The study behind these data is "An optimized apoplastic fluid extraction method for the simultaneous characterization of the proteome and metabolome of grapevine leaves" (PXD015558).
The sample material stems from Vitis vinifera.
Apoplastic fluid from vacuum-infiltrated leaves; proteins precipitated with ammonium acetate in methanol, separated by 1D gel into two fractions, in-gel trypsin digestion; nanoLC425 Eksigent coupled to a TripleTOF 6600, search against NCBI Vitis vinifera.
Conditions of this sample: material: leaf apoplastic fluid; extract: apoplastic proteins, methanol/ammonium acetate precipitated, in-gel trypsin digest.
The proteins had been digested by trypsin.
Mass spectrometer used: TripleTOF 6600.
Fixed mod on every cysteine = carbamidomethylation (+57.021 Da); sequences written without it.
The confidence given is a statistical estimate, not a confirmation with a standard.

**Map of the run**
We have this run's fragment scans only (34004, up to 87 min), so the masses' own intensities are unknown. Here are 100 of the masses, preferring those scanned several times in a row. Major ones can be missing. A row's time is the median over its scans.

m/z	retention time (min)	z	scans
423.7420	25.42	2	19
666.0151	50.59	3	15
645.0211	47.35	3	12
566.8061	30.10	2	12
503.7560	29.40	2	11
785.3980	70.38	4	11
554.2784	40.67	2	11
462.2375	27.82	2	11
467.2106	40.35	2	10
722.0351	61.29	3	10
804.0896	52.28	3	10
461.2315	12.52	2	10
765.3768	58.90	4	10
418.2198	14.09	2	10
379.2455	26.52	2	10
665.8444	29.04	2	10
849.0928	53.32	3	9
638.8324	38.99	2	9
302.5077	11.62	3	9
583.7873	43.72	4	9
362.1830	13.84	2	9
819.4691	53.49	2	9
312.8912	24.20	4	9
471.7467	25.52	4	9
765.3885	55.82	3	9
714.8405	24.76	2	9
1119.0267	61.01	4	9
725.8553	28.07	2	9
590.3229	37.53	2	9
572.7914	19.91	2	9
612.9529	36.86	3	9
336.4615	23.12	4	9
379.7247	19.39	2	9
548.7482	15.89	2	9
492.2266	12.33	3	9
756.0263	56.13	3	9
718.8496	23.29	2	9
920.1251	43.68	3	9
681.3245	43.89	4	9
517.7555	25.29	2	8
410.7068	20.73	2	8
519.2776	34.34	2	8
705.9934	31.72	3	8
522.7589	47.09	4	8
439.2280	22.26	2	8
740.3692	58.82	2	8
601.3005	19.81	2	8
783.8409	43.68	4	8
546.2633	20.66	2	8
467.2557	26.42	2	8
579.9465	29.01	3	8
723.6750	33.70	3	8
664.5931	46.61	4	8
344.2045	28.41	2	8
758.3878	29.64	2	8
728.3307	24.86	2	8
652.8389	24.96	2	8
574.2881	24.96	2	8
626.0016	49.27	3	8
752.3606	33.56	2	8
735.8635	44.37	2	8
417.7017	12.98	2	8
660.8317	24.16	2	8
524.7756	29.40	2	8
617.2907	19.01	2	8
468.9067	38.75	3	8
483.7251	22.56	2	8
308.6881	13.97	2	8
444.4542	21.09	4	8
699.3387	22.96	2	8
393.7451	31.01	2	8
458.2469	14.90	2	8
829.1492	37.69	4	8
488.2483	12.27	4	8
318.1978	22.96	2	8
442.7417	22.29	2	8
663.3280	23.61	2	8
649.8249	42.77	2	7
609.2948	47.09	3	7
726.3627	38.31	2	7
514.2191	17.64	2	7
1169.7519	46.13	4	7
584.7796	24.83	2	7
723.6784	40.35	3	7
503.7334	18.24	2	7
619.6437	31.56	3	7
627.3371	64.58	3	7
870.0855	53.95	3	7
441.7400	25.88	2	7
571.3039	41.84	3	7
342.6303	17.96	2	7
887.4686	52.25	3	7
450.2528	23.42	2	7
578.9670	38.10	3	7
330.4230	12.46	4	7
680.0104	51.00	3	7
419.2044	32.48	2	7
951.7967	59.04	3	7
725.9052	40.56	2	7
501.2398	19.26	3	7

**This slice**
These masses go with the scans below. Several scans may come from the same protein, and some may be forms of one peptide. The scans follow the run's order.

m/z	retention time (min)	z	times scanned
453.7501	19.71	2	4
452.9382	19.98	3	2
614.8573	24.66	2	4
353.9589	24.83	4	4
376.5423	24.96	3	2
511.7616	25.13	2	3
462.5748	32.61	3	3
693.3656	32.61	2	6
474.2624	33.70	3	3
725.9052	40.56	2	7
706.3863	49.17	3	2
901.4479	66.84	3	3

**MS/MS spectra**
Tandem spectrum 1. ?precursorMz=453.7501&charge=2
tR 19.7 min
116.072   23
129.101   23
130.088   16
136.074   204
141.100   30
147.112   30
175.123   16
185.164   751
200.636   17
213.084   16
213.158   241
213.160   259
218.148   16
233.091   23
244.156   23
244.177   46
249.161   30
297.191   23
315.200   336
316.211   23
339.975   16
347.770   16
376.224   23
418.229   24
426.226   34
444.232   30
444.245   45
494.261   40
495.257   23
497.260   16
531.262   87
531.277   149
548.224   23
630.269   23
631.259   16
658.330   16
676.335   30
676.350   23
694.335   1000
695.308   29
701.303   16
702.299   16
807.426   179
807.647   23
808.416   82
Top hit: VLYSEPAK
Match confidence: almost certain
Peak labels: 694.335 [y6+] | 185.164 [a2+] | 315.200 [y3+] | 213.160 [b2+] | 136.074 [Imm-Y] | 807.426 [y7+] | 531.277 [y5+] | 808.416 [y7+ isotope] | 444.245 [y4+] | 426.226 [y4-H2O+] | 147.112 [y1+] | 676.335 [y6-H2O+] | 129.101 [y1-H2O+] | 297.191 [y3-H2O+] | 376.224 [b3+] | 130.088 [y1-NH3+] | 218.148 [y2+]

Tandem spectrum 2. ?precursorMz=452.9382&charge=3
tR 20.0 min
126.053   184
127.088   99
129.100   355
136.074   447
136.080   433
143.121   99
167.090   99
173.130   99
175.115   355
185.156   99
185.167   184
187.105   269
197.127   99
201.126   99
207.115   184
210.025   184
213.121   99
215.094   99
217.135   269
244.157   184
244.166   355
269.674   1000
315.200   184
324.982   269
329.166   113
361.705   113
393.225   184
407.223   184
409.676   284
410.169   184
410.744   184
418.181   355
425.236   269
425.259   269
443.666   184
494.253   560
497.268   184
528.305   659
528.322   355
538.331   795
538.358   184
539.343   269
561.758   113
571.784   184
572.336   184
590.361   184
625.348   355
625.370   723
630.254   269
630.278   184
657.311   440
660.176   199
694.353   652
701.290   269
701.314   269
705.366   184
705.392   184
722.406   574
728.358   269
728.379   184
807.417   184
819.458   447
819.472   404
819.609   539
Top hit: KAQPLPPPPVANK
Match confidence: more likely than not
Peak labels: 269.674 [b5++] | 538.331 [b5+] | 625.370 [y6+] | 722.406 [y7+] | 819.472 [y8+] | 129.100 [y1-H2O+] | 528.322 [y5+] | 425.259 [b4+] | 539.343 [b5+ isotope] | 705.392 [y7-NH3+] | 361.705 [y7++] | 213.121 [b4++]

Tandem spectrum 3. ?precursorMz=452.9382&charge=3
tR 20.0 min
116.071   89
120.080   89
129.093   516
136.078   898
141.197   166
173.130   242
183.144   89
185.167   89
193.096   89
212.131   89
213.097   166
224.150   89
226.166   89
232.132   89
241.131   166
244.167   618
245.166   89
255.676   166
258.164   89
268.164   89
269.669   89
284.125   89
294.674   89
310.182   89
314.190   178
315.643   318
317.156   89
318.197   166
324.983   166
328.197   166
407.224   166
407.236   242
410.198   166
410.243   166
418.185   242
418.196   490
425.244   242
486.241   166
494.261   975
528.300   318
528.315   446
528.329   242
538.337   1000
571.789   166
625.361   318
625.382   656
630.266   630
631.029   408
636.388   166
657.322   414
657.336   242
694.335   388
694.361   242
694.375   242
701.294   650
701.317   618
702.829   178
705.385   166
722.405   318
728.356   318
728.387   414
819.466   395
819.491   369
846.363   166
Top hit: KAQPLPPPPVANK
Match confidence: almost certain
Peak labels: 538.337 [b5+] | 528.315 [y5+] | 819.466 [y8+] | 625.361 [y6+] | 722.405 [y7+] | 407.236 [b4-H2O+] | 425.244 [b4+] | 318.197 [b6++] | 328.197 [b3+] | 410.243 [y8++] | 705.385 [y7-NH3+] | 268.164 [internal PVA] | 269.669 [b5++] | 310.182 [b3-H2O+]

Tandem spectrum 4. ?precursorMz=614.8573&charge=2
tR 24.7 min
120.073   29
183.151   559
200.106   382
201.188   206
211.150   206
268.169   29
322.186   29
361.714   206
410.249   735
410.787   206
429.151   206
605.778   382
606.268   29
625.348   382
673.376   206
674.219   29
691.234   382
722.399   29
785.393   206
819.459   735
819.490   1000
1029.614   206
Against scan 3, the neutral mass is about 128.09 Da lighter. Recurring here: scan 3's y6+, y7+ and y8+. Shifted by that mass: that scan's b3+ to 200.106 (b2+ here), b5+ to 410.249 (b4+ here).
Top hit: AQPLPPPPVANK
Match confidence: highly likely
Peak labels: 410.249 [b4+] | 819.459 [y8+] | 200.106 [b2+] | 625.348 [y6+] | 361.714 [y7++] | 1029.614 [y10+] | 268.169 [internal PVA] | 722.399 [y7+]

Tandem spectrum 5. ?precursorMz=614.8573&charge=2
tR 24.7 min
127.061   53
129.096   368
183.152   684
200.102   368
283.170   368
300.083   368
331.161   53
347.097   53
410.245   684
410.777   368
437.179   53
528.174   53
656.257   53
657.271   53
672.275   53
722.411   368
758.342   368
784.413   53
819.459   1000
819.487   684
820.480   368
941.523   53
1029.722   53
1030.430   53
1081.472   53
The same precursor as scan 4 and at about the same time. Shared peaks include scan 4's b2+, b4+, y7+ and y8+.
Top hit: AQPLPPPPVANK
Match confidence: highly likely
Peak labels: 819.459 [y8+] | 410.245 [b4+] | 200.102 [b2+] | 722.411 [y7+]

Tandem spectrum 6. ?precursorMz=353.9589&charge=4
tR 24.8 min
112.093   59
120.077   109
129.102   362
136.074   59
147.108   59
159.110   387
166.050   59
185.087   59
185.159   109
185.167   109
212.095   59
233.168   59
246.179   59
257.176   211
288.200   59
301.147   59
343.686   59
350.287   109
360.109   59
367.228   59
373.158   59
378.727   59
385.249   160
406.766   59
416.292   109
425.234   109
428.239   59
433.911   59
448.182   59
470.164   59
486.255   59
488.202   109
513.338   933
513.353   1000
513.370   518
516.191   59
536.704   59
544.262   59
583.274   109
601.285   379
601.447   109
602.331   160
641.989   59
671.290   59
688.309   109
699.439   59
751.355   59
Top hit: IKEDDISVPLRK
Match confidence: almost certain
Peak labels: 513.353 [y4+] | 601.285 [b5+] | 129.102 [y1-H2O+] | 257.176 [y4++] | 416.292 [y3+] | 488.202 [internal KEDD] | 583.274 [b5-H2O+] | 147.108 [y1+] | 301.147 [b5++] | 406.766 [y7++] | 433.911 [y11+++] | 486.255 [b4+] | 699.439 [y6+]

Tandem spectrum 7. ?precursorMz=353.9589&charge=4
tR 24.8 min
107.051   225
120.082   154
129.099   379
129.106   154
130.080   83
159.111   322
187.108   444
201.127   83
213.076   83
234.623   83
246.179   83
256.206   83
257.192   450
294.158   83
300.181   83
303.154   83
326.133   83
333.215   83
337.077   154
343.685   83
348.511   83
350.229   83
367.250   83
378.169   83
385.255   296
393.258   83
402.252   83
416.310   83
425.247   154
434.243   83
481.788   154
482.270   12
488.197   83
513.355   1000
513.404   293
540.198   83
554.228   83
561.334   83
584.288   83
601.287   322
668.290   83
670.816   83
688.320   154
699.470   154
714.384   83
Top hit: IKEDDISVPLRK
Match confidence: highly likely
Peak labels: 513.355 [y4+] | 257.192 [y4++] | 601.287 [b5+] | 129.106 [y1-H2O+] | 699.470 [y6+] | 234.623 [b4-H2O++] | 350.229 [y6++] | 367.250 [internal PLR] | 416.310 [y3+] | 584.288 [b5-NH3+] | 714.384 [b6+]

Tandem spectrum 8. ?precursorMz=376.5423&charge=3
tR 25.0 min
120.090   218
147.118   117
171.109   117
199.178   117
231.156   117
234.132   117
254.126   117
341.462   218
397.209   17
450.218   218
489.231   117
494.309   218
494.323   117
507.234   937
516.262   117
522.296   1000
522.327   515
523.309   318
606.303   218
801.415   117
Top hit: KFVFVGSESK
Match confidence: highly likely
Peak labels: 522.296 [b4+] | 507.234 [y5+] | 450.218 [y4+] | 494.309 [a4+] | 606.303 [y6+] | 147.118 [y1+] | 254.126 [y5++] | 489.231 [y5-H2O+]

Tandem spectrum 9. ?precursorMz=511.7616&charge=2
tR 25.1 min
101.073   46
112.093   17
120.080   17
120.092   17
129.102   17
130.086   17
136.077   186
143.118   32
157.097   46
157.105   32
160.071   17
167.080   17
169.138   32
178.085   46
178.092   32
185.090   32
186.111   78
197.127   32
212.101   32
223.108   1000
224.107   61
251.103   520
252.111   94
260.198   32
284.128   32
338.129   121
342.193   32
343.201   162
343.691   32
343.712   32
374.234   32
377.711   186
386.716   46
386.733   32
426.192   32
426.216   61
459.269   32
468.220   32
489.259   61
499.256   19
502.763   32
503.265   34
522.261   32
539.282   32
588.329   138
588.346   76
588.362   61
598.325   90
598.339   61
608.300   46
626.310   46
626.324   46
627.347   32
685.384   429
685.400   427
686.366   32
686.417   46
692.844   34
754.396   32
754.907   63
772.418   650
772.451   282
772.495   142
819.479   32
Top hit: SYSPVDNIK
Match confidence: almost certain
Peak labels: 223.108 [a2+] | 772.418 [y7+] | 251.103 [b2+] | 685.384 [y6+] | 136.077 [Imm-Y] | 377.711 [y7-H2O++] | 343.201 [y6++] | 588.329 [y5+] | 338.129 [b3+] | 252.111 [b2+ isotope] | 489.259 [y4+] | 157.097 [internal SP-CO] | 386.716 [y7++] | 503.265 [prec-NH3++] | 185.090 [internal SP] | 197.127 [internal PV] | 260.198 [y2+] | 374.234 [y3+] | 426.192 [internal PVDN] | 502.763 [prec-H2O++] | 539.282 [internal PVDNI] | 754.396 [y7-H2O+] | 129.102 [y1-H2O+] | 130.086 [y1-NH3+] | 167.080 [internal SP-H2O]

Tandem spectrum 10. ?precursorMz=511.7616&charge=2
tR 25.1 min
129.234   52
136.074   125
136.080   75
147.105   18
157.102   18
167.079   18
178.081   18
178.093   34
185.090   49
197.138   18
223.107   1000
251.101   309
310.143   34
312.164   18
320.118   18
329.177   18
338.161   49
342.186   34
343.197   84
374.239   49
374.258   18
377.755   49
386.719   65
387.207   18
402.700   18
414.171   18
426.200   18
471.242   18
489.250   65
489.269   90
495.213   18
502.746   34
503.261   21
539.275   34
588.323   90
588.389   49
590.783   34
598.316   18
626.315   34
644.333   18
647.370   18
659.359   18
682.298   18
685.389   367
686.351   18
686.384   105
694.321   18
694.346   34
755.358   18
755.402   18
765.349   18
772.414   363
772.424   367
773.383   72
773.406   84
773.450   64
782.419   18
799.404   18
The same precursor as scan 9 and at about the same time. The peaks in common include scan 9's b2+, y3+, y4+, y5+, y6+, y6++, y7+ and y7++.
Top hit: SYSPVDNIK
Match confidence: almost certain
Peak labels: 223.107 [a2+] | 685.389 [y6+] | 772.424 [y7+] | 251.101 [b2+] | 136.074 [Imm-Y] | 686.384 [y6+ isotope] | 588.323 [y5+] | 489.269 [y4+] | 343.197 [y6++] | 386.719 [y7++] | 185.090 [internal SP] | 374.239 [y3+] | 310.143 [a3+] | 502.746 [prec-H2O++] | 539.275 [internal PVDNI] | 503.261 [prec-NH3++] | 167.079 [internal SP-H2O] | 320.118 [b3-H2O+] | 426.200 [internal PVDN] | 471.242 [y4-H2O+] | 755.402 [y7-NH3+]

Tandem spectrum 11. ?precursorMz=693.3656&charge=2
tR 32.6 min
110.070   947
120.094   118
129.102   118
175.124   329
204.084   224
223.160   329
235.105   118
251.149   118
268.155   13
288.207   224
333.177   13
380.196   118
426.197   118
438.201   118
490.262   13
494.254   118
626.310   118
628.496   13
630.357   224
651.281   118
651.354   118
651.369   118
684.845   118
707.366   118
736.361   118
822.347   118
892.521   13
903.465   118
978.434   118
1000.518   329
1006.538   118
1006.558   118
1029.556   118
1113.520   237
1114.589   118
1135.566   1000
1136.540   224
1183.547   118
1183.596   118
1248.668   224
Top hit: HLENQIYAEIR
Match confidence: almost certain
Peak labels: 1135.566 [y9+] | 110.070 [Imm-H] | 175.124 [y1+] | 223.160 [a2+] | 288.207 [y2+] | 1248.668 [y10+] | 235.105 [internal YA] | 251.149 [b2+] | 380.196 [b3+] | 494.254 [b4+] | 651.354 [y5+] | 684.845 [prec-NH3++] | 1006.538 [y8+] | 892.521 [y7+]

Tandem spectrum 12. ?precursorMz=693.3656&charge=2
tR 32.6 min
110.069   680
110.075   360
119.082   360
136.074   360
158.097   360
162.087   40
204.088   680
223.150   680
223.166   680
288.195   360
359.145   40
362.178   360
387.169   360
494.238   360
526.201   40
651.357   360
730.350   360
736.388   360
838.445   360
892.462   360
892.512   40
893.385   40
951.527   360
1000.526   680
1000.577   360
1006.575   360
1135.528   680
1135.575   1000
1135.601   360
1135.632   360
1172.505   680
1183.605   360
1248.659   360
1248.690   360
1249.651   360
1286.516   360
The same precursor as scan 11 and at about the same time. Recurring here: that scan's y5+, y7+, y9+ and y10+.
Top hit: HLENQIYAEIR
Match confidence: almost certain
Peak labels: 1135.575 [y9+] | 110.069 [Imm-H] | 223.150 [a2+] | 136.074 [Imm-Y] | 158.097 [y1-NH3+] | 288.195 [y2+] | 362.178 [b3-H2O+] | 494.238 [b4+] | 651.357 [y5+] | 1248.659 [y10+] | 1249.651 [y10+ isotope] | 892.512 [y7+]

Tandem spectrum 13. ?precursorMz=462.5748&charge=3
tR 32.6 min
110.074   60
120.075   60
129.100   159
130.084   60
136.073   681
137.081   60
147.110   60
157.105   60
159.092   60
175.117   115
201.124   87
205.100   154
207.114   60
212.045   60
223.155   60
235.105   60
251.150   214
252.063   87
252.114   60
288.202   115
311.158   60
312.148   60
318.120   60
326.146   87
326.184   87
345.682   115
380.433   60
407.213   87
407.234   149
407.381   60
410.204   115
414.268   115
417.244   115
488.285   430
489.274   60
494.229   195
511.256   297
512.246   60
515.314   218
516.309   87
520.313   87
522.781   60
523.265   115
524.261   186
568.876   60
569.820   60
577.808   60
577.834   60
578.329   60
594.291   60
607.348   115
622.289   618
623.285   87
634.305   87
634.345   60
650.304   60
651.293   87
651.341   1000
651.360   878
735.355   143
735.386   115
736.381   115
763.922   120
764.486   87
Same neutral mass as scan 11, in a different charge state and at about the same time. Recurring here: scan 11's b2+, y2+ and y5+.
Top hit: HLENQIYAEIR
Match confidence: highly likely
Peak labels: 651.341 [y5+] | 136.073 [Imm-Y] | 622.289 [b5+] | 488.285 [y4+] | 251.150 [b2+] | 494.229 [b4+] | 175.117 [y1+] | 288.202 [y2+] | 417.244 [y3+] | 735.386 [b6+] | 326.184 [y5++] | 623.285 [b5+ isotope] | 634.305 [y5-NH3+] | 110.074 [a1+] | 157.105 [y1-H2O+] | 207.114 [internal YA-CO] | 223.155 [a2+] | 235.105 [internal YA] | 594.291 [a5+]

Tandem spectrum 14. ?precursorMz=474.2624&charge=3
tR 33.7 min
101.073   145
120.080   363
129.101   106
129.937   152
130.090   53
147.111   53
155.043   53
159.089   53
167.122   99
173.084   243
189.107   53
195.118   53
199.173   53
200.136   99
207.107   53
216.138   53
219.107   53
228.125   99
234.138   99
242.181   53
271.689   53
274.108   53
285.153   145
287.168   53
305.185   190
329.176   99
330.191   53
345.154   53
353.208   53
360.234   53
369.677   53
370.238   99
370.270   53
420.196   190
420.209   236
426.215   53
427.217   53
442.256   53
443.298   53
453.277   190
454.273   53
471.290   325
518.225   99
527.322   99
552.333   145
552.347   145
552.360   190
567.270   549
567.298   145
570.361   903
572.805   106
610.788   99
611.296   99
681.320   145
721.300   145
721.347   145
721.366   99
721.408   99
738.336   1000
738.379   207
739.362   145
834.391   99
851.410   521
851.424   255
Top hit: KIQTVLGNFDASK
Match confidence: highly likely
Peak labels: 738.336 [y7+] | 570.361 [b5+] | 567.270 [y5+] | 120.080 [Imm-F] | 471.290 [b4+] | 851.424 [y8+] | 420.209 [y4+] | 305.185 [y3+] | 453.277 [b4-H2O+] | 101.073 [Imm-Q] | 285.153 [internal LGN] | 552.347 [b5-H2O+] | 681.320 [y6+] | 721.300 [y7-NH3+] | 129.101 [y1-H2O+] | 234.138 [y2+] | 329.176 [internal QTV] | 370.238 [b3+] | 834.391 [y8-NH3+] | 130.090 [y1-NH3+] | 147.111 [y1+] | 216.138 [y2-H2O+] | 242.181 [b2+] | 287.168 [y3-H2O+] | 353.208 [b3-NH3+] | 369.677 [y7++] | 426.215 [y8++] | 443.298 [a4+] | 454.273 [b4-NH3+]

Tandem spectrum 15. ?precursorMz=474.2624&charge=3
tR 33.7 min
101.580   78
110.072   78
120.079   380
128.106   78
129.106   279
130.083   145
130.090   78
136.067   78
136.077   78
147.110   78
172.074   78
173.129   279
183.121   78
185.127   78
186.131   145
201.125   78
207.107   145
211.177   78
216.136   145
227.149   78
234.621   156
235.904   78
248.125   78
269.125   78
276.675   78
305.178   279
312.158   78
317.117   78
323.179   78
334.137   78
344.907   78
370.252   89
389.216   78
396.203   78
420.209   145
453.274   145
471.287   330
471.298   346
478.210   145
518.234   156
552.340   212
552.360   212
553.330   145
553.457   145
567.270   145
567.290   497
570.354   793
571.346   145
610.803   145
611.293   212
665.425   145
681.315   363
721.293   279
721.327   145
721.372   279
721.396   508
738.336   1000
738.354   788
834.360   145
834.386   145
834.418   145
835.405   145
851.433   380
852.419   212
Same precursor as scan 14 and at about the same time. Recurring here: that scan's b4+, b5+, y1+, y3+, y4+, y5+, y6+ and y7+.
Top hit: KIQTVLGNFDASK
Match confidence: highly likely
Peak labels: 738.336 [y7+] | 570.354 [b5+] | 120.079 [Imm-F] | 681.315 [y6+] | 471.287 [b4+] | 173.129 [internal TV-CO] | 305.178 [y3+] | 552.340 [b5-H2O+] | 130.083 [y1-NH3+] | 216.136 [y2-H2O+] | 420.209 [y4+] | 453.274 [b4-H2O+] | 553.330 [b5-NH3+] | 567.270 [y5+] | 665.425 [b6-H2O+] | 834.386 [y8-NH3+] | 147.110 [y1+] | 172.074 [internal GN] | 201.125 [internal TV] | 276.675 [b5-H2O++] | 334.137 [internal FDA]

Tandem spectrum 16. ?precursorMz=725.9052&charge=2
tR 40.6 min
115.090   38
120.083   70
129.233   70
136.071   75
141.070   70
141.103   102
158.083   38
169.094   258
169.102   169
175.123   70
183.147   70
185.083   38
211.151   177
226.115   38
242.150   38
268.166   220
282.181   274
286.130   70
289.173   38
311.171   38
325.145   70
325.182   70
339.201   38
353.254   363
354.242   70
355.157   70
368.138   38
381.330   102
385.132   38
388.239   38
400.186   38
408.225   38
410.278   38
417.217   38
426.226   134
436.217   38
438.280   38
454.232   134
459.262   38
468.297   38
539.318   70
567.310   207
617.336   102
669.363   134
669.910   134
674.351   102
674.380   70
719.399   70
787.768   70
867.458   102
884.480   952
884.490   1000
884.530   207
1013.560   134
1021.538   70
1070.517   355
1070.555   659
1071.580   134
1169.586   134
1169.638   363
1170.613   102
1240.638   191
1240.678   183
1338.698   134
Top hit: LPAVGEPLGSLQGGR
Match confidence: almost certain
Peak labels: 884.490 [y9+] | 1070.555 [y11+] | 1169.638 [y12+] | 282.181 [b3+] | 169.094 [internal PA] | 268.166 [internal PAV] | 567.310 [b6+] | 1240.678 [y13+] | 211.151 [b2+] | 454.232 [internal PAVGE] | 669.363 [y14++] | 1013.560 [y10+] | 141.103 [internal PA-CO] | 617.336 [y6+] | 674.351 [y7+] | 867.458 [y9-NH3+] | 175.123 [y1+] | 183.147 [a2+] | 325.182 [internal PAVG] | 539.318 [a6+] | 242.150 [internal LQ] | 289.173 [y3+] | 400.186 [y4-NH3+] | 410.278 [a5+] | 417.217 [y4+] | 438.280 [b5+]

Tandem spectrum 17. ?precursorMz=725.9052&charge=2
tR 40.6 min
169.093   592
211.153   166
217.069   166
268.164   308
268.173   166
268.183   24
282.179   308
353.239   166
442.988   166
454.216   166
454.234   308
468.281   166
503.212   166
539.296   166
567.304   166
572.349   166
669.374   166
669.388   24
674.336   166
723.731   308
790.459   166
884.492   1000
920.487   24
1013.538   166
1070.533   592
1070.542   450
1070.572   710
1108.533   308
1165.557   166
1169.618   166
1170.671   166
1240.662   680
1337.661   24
The same precursor as scan 16 and at about the same time. The peaks in common include that scan's b6+, y7+, y9+, y10+, y11+, y12+, y13+ and y14++.
Top hit: LPAVGEPLGSLQGGR
Match confidence: almost certain
Peak labels: 884.492 [y9+] | 1070.572 [y11+] | 1240.662 [y13+] | 169.093 [internal PA] | 268.164 [internal PAV] | 282.179 [b3+] | 454.234 [internal PAVGE] | 468.281 [internal PLGSL] | 567.304 [b6+] | 669.374 [y14++] | 674.336 [y7+] | 1013.538 [y10+] | 1169.618 [y12+]

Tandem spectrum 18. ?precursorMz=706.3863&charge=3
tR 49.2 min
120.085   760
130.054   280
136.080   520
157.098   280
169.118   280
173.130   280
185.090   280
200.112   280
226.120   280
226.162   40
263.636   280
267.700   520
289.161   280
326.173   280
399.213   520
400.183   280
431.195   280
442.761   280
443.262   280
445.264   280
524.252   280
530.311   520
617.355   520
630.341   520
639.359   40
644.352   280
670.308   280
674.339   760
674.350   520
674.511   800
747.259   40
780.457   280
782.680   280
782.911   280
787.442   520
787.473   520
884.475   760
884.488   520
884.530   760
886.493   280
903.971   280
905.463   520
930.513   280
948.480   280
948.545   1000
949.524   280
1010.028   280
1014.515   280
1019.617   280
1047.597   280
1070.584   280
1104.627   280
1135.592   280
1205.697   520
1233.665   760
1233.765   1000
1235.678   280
Relative to scan 16, this peptide measures about 666.34 Da heavier. Recurring here: scan 16's y7+ and y9+. Shifted by that mass: scan 16's b5+ to 1104.627 (b10+ here), b6+ to 1233.665 (b11+ here).
Top hit: VTFYRLPAVGEPLGSLQGGR
Match confidence: almost certain
Peak labels: 948.545 [b8+] | 1233.665 [b11+] | 399.213 [y4-H2O+] | 530.311 [y5+] | 617.355 [y6+] | 674.350 [y7+] | 787.442 [y8+] | 884.488 [y9+] | 173.130 [a2+] | 289.161 [y3+] | 400.183 [y4-NH3+] | 442.761 [y9++] | 443.262 [y9++ isotope] | 780.457 [b6+] | 930.513 [b8-H2O+] | 1019.617 [a9+] | 1047.597 [b9+] | 1070.584 [y11+] | 1104.627 [b10+]

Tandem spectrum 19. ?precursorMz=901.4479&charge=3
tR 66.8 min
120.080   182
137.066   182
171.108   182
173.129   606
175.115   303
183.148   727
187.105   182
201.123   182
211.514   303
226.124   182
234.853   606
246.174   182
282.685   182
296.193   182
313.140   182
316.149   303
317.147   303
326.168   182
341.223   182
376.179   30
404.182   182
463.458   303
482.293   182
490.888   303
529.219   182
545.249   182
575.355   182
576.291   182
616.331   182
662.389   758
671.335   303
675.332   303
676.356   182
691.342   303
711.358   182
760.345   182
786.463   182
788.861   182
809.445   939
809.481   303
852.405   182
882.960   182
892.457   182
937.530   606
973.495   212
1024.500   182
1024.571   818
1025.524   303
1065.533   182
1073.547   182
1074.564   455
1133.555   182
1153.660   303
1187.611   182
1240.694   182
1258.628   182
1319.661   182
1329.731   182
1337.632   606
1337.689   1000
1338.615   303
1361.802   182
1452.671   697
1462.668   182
Top hit: TVDFLDPIYSVDPSESQFSSSILR
Match confidence: almost certain
Peak labels: 1337.689 [y12+] | 809.445 [y7+] | 1024.571 [y9+] | 662.389 [y6+] | 1452.671 [y13+] | 173.129 [a2+] | 937.530 [y8+] | 175.115 [y1+] | 316.149 [b3+] | 675.332 [internal PIYSVD] | 691.342 [b6+] | 120.080 [Imm-F] | 187.105 [internal SV] | 201.123 [b2+] | 326.168 [internal LDP] | 529.219 [internal PSESQ] | 575.355 [y5+] | 576.291 [b5+] | 892.457 [y16-H2O++] | 1133.555 [b10-H2O+] | 1319.661 [y12-H2O+] | 1462.668 [b13+]

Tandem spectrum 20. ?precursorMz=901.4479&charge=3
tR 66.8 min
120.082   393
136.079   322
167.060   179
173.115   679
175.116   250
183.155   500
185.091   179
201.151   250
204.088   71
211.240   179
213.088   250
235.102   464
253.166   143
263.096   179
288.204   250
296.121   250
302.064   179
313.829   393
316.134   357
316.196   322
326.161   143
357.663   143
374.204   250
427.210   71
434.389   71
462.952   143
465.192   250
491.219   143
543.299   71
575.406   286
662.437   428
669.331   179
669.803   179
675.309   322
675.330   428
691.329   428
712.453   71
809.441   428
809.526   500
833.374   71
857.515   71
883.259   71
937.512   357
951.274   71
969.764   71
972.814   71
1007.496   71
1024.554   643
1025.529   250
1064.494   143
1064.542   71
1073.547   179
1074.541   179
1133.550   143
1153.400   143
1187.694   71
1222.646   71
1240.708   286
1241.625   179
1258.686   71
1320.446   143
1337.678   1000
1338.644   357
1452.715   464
The same precursor as scan 19 and at about the same time. The peaks in common include scan 19's b6+, y1+, y7+, y8+, y9+ and y12+.
Top hit: TVDFLDPIYSVDPSESQFSSSILR
Match confidence: highly likely
Peak labels: 1337.678 [y12+] | 1024.554 [y9+] | 1452.715 [y13+] | 675.330 [internal PIYSVD] | 691.329 [b6+] | 809.441 [y7+] | 120.082 [Imm-F] | 937.512 [y8+] | 175.116 [y1+] | 201.151 [y3++] | 288.204 [y2+] | 374.204 [internal PIY] | 465.192 [internal YSVD] | 669.331 [y12++] | 491.219 [internal DFLD] | 1133.550 [b10-H2O+] | 1007.496 [y9-NH3+] | 1064.542 [b9+] | 1222.646 [y11-H2O+]

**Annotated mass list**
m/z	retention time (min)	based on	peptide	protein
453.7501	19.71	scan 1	VLYSEPAK	Prolyl endopeptidase (F6HVY4)
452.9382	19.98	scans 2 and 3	KAQPLPPPPVANK	Prolyl endopeptidase (F6HVY4)
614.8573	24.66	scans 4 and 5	AQPLPPPPVANK	Prolyl endopeptidase (F6HVY4)
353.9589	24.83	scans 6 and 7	IKEDDISVPLRK	Prolyl endopeptidase (F6HVY4)
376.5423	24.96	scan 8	KFVFVGSESK	Prolyl endopeptidase (F6HVY4)
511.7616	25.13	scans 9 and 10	SYSPVDNIK	Prolyl endopeptidase (F6HVY4)
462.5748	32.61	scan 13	HLENQIYAEIR	Prolyl endopeptidase (F6HVY4)
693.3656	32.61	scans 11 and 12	HLENQIYAEIR	Prolyl endopeptidase (F6HVY4)
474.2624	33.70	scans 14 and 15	KIQTVLGNFDASK	Prolyl endopeptidase (F6HVY4)
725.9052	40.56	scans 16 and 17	LPAVGEPLGSLQGGR	Prolyl endopeptidase (F6HVY4)
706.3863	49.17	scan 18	VTFYRLPAVGEPLGSLQGGR	Prolyl endopeptidase (F6HVY4)
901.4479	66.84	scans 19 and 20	TVDFLDPIYSVDPSESQFSSSILR	Prolyl endopeptidase (F6HVY4)

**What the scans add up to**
- Scans 1, 3, 4, 5, 6, 7, 8, 9, 10, 11, 12, 13, 14, 15, 16, 17, 18, 19 and 20: 11 peptides of Prolyl endopeptidase (VIT_10s0071g00940, F6HVY4). These scans cover residues 57-69, 118-128, 131-142, 309-318, 415-458, 484-496, 678-686 and 704-711 of its 771 residues. Scan 2 may belong here too.